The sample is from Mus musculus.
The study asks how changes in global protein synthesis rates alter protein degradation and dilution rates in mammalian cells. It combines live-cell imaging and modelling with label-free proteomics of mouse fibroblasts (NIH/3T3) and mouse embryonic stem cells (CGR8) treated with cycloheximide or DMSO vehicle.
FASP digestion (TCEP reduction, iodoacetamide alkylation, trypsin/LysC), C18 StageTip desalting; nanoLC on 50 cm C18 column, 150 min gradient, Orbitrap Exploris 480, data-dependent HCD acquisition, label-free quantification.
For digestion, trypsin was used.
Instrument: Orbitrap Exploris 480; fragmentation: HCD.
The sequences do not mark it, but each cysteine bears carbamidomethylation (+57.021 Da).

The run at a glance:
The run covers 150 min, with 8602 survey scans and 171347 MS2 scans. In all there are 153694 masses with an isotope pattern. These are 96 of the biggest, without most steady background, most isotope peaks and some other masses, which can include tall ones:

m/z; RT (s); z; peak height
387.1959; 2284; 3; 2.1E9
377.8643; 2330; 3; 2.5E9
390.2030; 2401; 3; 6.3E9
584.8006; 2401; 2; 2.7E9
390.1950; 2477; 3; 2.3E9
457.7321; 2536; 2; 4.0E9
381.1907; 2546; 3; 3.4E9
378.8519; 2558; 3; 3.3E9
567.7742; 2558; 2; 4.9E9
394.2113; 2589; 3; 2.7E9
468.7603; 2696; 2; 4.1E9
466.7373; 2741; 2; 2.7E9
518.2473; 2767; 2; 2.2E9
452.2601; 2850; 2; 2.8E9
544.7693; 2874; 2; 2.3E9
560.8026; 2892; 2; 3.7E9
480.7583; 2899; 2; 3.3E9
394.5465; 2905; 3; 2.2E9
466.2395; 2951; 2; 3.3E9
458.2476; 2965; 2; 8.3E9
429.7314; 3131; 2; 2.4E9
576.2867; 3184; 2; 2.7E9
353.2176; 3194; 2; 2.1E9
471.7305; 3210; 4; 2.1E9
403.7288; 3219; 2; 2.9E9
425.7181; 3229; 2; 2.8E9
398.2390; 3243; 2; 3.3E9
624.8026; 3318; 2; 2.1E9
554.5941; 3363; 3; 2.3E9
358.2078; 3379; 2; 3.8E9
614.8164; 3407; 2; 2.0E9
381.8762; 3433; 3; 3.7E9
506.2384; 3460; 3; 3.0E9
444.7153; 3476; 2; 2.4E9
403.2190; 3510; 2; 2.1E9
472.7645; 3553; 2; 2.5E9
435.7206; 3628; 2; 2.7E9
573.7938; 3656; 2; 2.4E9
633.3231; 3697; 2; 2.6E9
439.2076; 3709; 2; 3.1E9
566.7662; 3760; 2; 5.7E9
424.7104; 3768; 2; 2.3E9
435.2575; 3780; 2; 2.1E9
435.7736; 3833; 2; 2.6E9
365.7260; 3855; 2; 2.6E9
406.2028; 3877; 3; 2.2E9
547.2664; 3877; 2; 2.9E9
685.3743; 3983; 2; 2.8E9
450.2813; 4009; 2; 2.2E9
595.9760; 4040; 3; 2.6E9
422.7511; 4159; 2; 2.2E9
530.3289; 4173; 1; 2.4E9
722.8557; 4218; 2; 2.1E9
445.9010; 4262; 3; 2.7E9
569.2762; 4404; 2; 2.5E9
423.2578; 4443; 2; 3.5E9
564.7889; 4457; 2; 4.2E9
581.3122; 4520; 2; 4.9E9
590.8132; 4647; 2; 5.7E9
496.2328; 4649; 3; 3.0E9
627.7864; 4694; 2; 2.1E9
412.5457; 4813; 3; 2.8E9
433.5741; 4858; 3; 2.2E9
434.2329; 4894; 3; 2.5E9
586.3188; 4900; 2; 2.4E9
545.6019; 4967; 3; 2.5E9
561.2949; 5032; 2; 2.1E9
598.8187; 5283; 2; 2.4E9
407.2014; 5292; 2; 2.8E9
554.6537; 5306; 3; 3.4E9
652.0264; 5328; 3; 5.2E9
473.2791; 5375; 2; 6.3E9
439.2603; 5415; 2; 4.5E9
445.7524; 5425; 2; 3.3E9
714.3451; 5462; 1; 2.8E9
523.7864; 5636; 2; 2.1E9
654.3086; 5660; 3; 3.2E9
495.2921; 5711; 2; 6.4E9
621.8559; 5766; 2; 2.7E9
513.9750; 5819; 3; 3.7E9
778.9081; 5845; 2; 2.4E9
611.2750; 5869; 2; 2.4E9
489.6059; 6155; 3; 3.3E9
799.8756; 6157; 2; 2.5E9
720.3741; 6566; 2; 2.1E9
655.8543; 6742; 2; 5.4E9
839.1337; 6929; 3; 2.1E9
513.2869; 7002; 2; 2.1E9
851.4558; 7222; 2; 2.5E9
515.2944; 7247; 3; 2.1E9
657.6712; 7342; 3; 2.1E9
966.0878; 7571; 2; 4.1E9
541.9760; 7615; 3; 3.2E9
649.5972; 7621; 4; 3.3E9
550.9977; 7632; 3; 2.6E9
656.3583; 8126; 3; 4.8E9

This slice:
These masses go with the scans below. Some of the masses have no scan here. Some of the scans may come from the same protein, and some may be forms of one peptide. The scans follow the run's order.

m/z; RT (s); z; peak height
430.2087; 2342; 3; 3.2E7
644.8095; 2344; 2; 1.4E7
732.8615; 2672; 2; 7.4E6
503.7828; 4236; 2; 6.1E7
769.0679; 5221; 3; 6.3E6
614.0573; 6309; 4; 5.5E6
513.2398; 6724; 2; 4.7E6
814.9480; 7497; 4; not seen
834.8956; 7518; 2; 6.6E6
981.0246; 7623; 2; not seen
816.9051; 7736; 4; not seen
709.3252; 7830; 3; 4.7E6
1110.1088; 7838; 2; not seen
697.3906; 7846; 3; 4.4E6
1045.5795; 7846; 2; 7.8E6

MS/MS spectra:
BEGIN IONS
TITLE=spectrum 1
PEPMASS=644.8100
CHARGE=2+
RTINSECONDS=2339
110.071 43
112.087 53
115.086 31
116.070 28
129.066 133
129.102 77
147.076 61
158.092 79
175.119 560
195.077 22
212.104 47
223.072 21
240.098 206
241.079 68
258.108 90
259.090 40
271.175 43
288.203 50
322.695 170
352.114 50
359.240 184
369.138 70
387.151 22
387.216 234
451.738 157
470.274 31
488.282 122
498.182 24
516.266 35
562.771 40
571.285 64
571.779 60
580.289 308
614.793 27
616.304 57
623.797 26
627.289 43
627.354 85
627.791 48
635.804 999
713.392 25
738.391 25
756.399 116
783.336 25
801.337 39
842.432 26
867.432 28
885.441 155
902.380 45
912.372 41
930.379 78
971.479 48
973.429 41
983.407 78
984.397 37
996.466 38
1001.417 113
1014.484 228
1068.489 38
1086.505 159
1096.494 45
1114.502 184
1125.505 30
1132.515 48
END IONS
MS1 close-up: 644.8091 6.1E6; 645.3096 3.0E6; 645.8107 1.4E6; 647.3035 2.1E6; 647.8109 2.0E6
Interpreted peaks: 175.119 y1 +R; 288.203 y2 +I; 359.240 y3 +A; 488.282 y4 +E; 322.695 y5++ +R; 387.216 y6++ +E; 451.738 y7++ +E; 580.289 y9++ +QE; 258.108 b2 +EQ; 387.151 b3 +E; 801.337 b6 +EER; 930.379 b7 +E; 1001.417 b8 +A; 1114.502 b9 +I; 158.092 y1-NH3; 271.175 y2-NH3; 470.274 y4-H2O; 627.354 y5-NH3; 756.399 y6-NH3; 885.441 y7-NH3; 1014.484 y8-NH3; 571.285 y9-H2O++; 571.779 y9-NH3++; 240.098 b2-H2O; 241.079 b2-NH3; 369.138 b3-H2O; 498.182 b4-H2O; 912.372 b7-H2O; 983.407 b8-H2O; 984.397 b8-NH3; 1096.494 b9-H2O; 902.380 a7; 1086.505 a9; 635.804 precursor-H2O++; 112.087 imm R-NH3
Call: EQEEEREAIR (99%)
Source protein: FAS-associated factor 1 (Faf1, P54731)

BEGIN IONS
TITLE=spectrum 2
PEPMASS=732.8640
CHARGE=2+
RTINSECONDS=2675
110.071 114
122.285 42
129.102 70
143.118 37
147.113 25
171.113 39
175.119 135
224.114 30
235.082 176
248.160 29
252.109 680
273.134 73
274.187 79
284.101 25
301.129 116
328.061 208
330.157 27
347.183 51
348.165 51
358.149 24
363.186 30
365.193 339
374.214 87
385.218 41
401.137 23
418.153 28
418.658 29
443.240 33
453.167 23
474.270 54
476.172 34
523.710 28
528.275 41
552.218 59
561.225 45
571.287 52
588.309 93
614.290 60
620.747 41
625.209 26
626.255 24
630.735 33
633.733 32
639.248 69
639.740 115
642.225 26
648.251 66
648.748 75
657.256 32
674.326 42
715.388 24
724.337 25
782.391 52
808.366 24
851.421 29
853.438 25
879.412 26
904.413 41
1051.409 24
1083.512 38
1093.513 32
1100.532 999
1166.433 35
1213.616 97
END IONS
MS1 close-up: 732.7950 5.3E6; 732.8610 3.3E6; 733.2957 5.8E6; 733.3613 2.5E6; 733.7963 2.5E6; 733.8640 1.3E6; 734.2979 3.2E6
Interpreted peaks: 175.119 y1 +R; 374.214 y3 +AQ; 674.326 y6 +QGD; 904.413 y8 +TE; 1100.532 y10 +PV; 1213.616 y11 +I; 252.109 b2 +NH; 365.193 b3 +I; 1083.512 y10-NH3; 235.082 b2-NH3; 347.183 b3-H2O; 348.165 b3-NH3; 224.114 a2; 110.071 imm H
Call: NHIPVTEQGDAQR (99%)
Source protein: Gem-associated protein 6 (Gemin6, Q9CX53)

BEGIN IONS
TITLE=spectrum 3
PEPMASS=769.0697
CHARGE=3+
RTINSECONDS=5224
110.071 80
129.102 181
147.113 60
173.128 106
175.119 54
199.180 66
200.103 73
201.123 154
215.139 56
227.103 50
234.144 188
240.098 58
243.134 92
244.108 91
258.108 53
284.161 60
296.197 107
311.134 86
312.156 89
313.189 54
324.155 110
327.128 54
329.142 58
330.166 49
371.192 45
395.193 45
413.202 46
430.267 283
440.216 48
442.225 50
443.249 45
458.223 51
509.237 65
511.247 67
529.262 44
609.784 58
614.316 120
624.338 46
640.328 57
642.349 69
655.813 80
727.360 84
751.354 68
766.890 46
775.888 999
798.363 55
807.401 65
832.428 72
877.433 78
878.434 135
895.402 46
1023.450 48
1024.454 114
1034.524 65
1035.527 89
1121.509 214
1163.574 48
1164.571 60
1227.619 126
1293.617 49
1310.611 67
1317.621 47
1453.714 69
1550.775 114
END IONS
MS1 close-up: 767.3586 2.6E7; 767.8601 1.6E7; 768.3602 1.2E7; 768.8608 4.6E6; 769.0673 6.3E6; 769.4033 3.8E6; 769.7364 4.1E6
Interpreted peaks: 147.113 y1 +K; 234.144 y2 +S; 430.267 y4 +PV; 1227.619 y11; 614.316 y11++; 1453.714 y13 +PE; 727.360 y13++; 1550.775 y14 +P; 775.888 y14++; 832.428 y15++ +L; 201.123 b2 +LS; 443.249 b4 +LE; 642.349 b6 +QA; 129.102 y1-H2O; 766.890 y14-H2O++; 296.197 b3-H2O; 624.338 b6-H2O; 173.128 a2; 200.103 int(QA); 215.139 int(LE-CO); 227.103 int(PE); 240.098 int(EQ-H2O); 243.134 int(LE); 258.108 int(EQ); 284.161 int(PVS); 312.156 int(SLE-H2O); 313.189 int(QAL); 324.155 int(PPE); 330.166 int(SLE); 371.192 int(LEQ); 413.202 int(EPVS); 458.223 int(SLEQ)
Call: LSLEQALPPEPKEENAEPVSK (90%)
Source protein: FAS-associated factor 1 (Faf1, P54731)

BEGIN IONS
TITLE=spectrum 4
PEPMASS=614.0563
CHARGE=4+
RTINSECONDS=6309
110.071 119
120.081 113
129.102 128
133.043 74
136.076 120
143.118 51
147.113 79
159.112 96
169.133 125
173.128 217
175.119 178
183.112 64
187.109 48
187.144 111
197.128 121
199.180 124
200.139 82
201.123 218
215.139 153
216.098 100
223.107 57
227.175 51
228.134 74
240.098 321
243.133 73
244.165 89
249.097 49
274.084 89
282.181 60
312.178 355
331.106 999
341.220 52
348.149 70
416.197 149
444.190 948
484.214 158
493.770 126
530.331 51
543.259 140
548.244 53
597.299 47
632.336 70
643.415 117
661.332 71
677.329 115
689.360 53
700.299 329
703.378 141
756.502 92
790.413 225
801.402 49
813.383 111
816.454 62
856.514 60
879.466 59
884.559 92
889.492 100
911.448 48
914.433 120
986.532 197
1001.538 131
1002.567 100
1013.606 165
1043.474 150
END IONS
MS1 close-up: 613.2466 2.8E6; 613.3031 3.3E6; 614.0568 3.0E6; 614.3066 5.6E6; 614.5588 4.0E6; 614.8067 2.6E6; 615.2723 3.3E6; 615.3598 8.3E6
Interpreted peaks: 175.119 y1 +R; 312.178 y2 +H; 700.299 y6; 813.383 y7 +I; 914.433 y8 +T; 1043.474 y9 +E; 201.123 b2 +LS; 183.112 b2-H2O; 282.181 b3-H2O; 597.299 b12-NH3++; 173.128 a2; 110.071 imm H
Call: LSVTGIMGHSVQTVETISEGDHR (90%)
Source protein: Gem-associated protein 6 (Gemin6, Q9CX53)
Likely interfering peptide: SQEQILEILR [z=2] - 216.098 b2; 530.331 y4; 643.415 y5; 756.502 y6; 884.559 y7

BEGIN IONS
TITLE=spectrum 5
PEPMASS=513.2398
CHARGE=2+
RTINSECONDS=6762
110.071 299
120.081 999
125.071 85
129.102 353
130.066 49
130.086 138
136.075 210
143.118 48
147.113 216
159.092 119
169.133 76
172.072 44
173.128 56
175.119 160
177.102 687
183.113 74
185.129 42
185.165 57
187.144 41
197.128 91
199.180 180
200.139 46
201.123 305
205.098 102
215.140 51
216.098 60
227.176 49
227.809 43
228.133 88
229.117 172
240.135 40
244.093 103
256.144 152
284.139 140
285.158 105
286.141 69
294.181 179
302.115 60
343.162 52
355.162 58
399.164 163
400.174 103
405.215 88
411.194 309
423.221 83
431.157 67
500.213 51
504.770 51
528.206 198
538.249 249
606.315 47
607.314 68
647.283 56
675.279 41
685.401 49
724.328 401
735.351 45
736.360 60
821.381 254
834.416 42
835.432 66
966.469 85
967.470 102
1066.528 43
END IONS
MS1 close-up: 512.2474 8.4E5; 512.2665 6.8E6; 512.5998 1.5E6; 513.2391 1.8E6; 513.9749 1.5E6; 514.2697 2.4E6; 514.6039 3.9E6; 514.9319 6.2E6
Interpreted peaks: 147.113 y1 +K; 294.181 y2 +F; 423.221 y3 +E; 538.249 y4 +D; 724.328 y5 +W; 821.381 y6 +P; 411.194 y6++; 205.098 b2 +GF; 129.102 y1-H2O; 130.086 y1-NH3; 405.215 y3-H2O; 284.139 b3-H2O; 177.102 a2; 302.115 int(WD); 399.164 int(PWD); 431.157 int(WDE); 528.206 int(PWDE); 675.279 int(PWDEF); 120.081 imm F; 159.092 imm W
Call: GFPWDEFK (99%)
Source protein: FAS-associated factor 1 (Faf1, P54731)

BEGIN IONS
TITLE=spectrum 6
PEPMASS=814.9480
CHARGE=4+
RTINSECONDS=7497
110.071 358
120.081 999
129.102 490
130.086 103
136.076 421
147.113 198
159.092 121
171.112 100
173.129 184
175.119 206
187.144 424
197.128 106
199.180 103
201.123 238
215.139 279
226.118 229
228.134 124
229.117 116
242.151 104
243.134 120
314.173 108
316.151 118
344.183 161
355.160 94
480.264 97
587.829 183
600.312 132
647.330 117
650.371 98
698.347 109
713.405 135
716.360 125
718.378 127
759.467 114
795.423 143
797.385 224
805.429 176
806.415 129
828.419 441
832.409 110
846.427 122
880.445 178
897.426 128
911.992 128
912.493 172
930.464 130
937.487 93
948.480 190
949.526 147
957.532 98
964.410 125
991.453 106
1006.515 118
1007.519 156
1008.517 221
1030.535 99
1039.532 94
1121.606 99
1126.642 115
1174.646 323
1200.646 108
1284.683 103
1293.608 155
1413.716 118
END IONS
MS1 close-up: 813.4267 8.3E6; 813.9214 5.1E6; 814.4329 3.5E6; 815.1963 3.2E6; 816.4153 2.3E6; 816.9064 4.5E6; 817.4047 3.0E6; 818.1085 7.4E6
Interpreted peaks: 147.113 y1 +K; 949.526 y8; 1174.646 y10 +PQ; 587.829 y10++; 600.312 b5; 713.405 b6 +L; 828.419 b7 +D; 1039.532 b9 +PN; 805.429 b14++; 911.992 b16++ +VN; 129.102 y1-H2O; 130.086 y1-NH3; 201.123 y2-NH3; 316.151 int(DVT); 344.183 int(ETL); 355.160 int(PQE); 716.360 int(PQETLF); 120.081 imm F; 912.493 b16++ 13C
Call: RDVTQLDPNKSLLEVNLFPQETLFLQAK (90%)
Source protein: FAS-associated factor 1 (Faf1, P54731)

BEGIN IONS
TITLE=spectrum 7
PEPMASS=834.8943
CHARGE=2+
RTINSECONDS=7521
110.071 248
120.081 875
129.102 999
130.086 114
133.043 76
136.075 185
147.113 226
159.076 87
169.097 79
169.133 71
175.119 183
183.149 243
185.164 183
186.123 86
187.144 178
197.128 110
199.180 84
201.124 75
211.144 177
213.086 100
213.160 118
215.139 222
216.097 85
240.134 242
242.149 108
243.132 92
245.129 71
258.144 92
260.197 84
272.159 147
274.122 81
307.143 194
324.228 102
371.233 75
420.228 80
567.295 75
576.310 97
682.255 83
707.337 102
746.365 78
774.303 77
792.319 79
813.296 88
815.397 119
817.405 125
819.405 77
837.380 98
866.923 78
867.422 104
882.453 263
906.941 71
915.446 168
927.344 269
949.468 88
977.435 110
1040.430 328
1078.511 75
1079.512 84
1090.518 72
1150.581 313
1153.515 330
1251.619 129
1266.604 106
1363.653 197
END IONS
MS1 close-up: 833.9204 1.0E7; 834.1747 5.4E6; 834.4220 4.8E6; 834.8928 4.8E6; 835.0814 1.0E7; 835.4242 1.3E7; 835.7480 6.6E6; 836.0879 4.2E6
Interpreted peaks: 175.119 y1 +R; 682.255 y5; 813.296 y6 +M; 927.344 y7 +N; 1040.430 y8 +L; 1153.515 y9 +L; 1266.604 y10 +I; 1363.653 y11 +P; 159.076 b2 +AS; 324.228 int(PIL); 120.081 imm F; 133.043 imm C(cam)
Call: ASFPILLNMMCSER (99%)
Source protein: Inositol 1,4,5-trisphosphate-gated calcium channel ITPR2 (Itpr2, Q9Z329)

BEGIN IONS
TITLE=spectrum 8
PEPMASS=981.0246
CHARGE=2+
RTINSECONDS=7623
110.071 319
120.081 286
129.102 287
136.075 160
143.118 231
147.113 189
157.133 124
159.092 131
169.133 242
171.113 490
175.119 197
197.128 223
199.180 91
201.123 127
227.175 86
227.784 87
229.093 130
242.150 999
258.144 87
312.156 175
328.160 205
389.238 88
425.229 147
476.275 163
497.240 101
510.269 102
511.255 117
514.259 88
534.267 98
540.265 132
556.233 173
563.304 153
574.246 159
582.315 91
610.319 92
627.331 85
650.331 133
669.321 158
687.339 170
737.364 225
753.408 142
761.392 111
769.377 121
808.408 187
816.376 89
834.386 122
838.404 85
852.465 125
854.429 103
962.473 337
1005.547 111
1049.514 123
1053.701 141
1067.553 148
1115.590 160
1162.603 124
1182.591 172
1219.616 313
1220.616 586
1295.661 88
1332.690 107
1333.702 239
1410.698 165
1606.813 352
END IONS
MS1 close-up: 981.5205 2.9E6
Interpreted peaks: 147.113 y1 +K; 852.465 y7; 1067.553 y9 +SQ; 1182.591 y10 +D; 1295.661 y11 +L; 1410.698 y12 +D; 1606.813 y14 +PV; 171.113 b2 +GI; 242.150 b3 +A; 129.102 y1-H2O; 143.118 a2; 312.156 int(PVD); 540.265 int(PVDLD); 120.081 imm F
Call: GIAIPVDLDSQVNTLFMK (99%)
Source protein: Inositol 1,4,5-trisphosphate-gated calcium channel ITPR2 (Itpr2, Q9Z329)

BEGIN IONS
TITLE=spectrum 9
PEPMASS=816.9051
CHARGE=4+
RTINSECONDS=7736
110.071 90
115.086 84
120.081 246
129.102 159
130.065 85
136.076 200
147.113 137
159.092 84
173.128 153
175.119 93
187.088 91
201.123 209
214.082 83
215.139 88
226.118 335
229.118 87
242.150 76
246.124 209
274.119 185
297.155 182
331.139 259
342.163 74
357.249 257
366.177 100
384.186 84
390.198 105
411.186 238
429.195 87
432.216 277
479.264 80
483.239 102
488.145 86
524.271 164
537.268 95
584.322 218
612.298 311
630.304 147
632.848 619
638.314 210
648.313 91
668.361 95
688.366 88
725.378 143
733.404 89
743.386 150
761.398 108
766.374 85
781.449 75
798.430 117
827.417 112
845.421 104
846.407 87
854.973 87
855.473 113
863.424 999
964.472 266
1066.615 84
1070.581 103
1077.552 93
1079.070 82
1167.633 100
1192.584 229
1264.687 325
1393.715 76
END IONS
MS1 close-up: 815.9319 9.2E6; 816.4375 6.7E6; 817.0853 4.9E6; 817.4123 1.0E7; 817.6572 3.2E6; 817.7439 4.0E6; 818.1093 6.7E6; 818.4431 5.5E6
Interpreted peaks: 147.113 y1 +K; 668.361 y5; 781.449 y6 +L; 1066.615 y9 +TAL; 798.430 y14++; 854.973 y15++ +L; 1079.070 y19++; 129.102 y1-H2O; 110.071 imm H; 120.081 imm F; 136.076 imm Y; 855.473 y15++ 13C
Call: NFCVMQSQIGYDILAEDTITALLHNNRK (90%)
Source protein: Inositol 1,4,5-trisphosphate-gated calcium channel ITPR2 (Itpr2, Q9Z329)

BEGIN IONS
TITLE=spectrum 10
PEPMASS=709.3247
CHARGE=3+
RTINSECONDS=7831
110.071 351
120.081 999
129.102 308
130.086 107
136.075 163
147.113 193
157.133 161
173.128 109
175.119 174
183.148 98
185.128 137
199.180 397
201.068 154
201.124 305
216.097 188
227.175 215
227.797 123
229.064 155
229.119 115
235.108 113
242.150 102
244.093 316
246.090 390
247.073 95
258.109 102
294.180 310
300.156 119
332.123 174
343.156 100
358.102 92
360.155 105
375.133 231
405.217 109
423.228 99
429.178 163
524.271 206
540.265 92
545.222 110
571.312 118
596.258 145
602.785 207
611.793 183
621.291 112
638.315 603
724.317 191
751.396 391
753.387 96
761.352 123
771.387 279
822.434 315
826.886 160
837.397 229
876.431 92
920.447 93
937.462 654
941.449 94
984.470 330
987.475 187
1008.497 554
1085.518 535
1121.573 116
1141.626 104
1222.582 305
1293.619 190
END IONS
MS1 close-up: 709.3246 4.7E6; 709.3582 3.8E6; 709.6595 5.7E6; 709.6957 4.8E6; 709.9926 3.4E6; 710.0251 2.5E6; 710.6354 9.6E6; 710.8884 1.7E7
Interpreted peaks: 175.119 y1 +R; 596.258 y4 +NFC; 724.317 y5 +Q; 837.397 y6 +L; 984.470 y7 +F; 1085.518 y8 +T; 1222.582 y9 +H; 611.793 y9++; 1293.619 y10 +A; 826.886 y13++ +MDL; 246.090 b2 +MN; 375.133 b3 +E; 602.785 y9-H2O++; 229.064 b2-NH3; 358.102 b3-NH3; 157.133 int(LA-CO); 185.128 int(LA); 201.124 int(EV-CO); 216.097 int(NE-CO); 229.119 int(EV); 242.150 int(LQ); 244.093 int(NE); 247.073 int(MD); 300.156 int(DLA); 360.155 int(EVM); 110.071 imm H; 120.081 imm F
Call: MNEVMDLAHTFLQNFCR (99%)
Source protein: Inositol 1,4,5-trisphosphate-gated calcium channel ITPR2 (Itpr2, Q9Z329)

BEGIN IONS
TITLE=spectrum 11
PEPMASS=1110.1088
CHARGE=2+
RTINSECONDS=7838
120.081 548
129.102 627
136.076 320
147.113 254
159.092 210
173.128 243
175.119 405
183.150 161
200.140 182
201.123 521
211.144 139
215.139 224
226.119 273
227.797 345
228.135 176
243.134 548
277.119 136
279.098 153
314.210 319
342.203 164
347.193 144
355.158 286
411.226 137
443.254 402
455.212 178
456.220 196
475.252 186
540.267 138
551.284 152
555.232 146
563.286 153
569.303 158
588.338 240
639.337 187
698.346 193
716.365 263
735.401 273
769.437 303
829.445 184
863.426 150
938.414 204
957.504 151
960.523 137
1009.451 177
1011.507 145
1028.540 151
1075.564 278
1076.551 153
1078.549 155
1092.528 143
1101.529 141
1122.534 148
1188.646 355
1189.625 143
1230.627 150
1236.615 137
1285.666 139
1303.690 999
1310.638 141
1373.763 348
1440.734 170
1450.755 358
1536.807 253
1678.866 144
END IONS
Interpreted peaks: 347.193 y3 +AKE; 475.252 y4 +Q; 588.338 y5 +L; 735.401 y6 +F; 1303.690 y11; 1450.755 y12 +F; 201.123 b2 +SL; 314.210 b3 +L; 443.254 b4 +E; 769.437 b7 +VNL; 1188.646 y10-H2O; 1189.625 y10-NH3; 1285.666 y11-H2O; 639.337 b6-NH3; 173.128 a2; 342.203 int(LEV); 716.365 int(PQETLF); 120.081 imm F
Call: SLLEVNLFPQETLFLQAKE (90%)
Source protein: FAS-associated factor 1 (Faf1, P54731)

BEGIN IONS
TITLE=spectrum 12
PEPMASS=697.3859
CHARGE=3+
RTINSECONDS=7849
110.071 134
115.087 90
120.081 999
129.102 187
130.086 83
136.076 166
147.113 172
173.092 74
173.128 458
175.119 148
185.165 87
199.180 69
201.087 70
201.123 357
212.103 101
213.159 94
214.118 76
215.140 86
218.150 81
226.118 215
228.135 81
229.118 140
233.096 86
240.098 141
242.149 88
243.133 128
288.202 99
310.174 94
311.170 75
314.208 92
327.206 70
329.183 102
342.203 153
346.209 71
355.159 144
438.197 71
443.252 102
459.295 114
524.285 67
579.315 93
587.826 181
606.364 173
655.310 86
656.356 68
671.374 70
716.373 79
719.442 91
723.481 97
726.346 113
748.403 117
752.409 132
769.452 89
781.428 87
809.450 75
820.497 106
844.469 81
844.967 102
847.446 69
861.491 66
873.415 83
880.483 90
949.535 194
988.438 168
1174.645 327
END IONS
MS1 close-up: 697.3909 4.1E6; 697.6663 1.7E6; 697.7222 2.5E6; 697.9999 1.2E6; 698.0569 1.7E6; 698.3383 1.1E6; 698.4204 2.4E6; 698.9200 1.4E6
Relative to scan 11, this peptide measures about 129.07 Da lighter. Shared peaks include scan 11's b2, b3, b4 and b7. Shifted by that mass: scan 11's y11 to 1174.645 (y10 here).
Interpreted peaks: 147.113 y1 +K; 218.150 y2 +A; 346.209 y3 +Q; 459.295 y4 +L; 606.364 y5 +F; 719.442 y6 +L; 820.497 y7 +T; 949.535 y8 +E; 1174.645 y10 +PQ; 587.826 y10++; 201.123 b2 +SL; 314.208 b3 +L; 443.252 b4 +E; 656.356 b6 +VN; 769.452 b7 +L; 129.102 y1-H2O; 130.086 y1-NH3; 329.183 y3-NH3; 579.315 y10-NH3++; 880.483 y15-NH3++; 752.409 b7-NH3; 173.128 a2; 214.118 int(VN); 215.140 int(TL); 226.118 int(PQ); 228.135 int(NL); 229.118 int(EV); 242.149 int(LQ); 243.133 int(LE); 327.206 int(VNL); 342.203 int(LEV); 355.159 int(PQE); 120.081 imm F
Call: SLLEVNLFPQETLFLQAK (99%)
Source protein: FAS-associated factor 1 (Faf1, P54731)

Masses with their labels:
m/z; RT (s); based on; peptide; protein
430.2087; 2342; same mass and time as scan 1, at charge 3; EQEEEREAIR; Faf1
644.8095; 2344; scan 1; EQEEEREAIR; Faf1
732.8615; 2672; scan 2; NHIPVTEQGDAQR; Gemin6
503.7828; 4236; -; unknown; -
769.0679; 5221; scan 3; LSLEQALPPEPKEENAEPVSK; Faf1
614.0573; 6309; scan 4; LSVTGIMGHSVQTVETISEGDHR; Gemin6
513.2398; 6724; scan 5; GFPWDEFK; Faf1
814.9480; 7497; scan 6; RDVTQLDPNKSLLEVNLFPQETLFLQAK; Faf1
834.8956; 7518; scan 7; ASFPILLNMMCSER; Itpr2
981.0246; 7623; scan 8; GIAIPVDLDSQVNTLFMK; Itpr2
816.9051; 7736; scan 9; NFCVMQSQIGYDILAEDTITALLHNNRK; Itpr2
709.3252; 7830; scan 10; MNEVMDLAHTFLQNFCR; Itpr2
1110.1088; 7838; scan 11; SLLEVNLFPQETLFLQAKE; Faf1
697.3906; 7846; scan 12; SLLEVNLFPQETLFLQAK; Faf1
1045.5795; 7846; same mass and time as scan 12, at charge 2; SLLEVNLFPQETLFLQAK; Faf1

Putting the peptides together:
- Scans 1, 3, 5, 6, 11 and 12: 6 peptides of FAS-associated factor 1 (Faf1, P54731). These scans cover residues 544-574, 606-613 and 621-649 of its 649 residues.
- Scans 2 and 4: 2 peptides of Gem-associated protein 6 (Gemin6, Q9CX53). These scans cover residues 54-76 and 112-124 of its 166 residues.
- Scans 7, 8, 9 and 10: 4 peptides of Inositol 1,4,5-trisphosphate-gated calcium channel ITPR2 (Itpr2, Q9Z329). These scans cover residues 577-604, 1231-1247, 1350-1363 and 1548-1565 of its 2701 residues.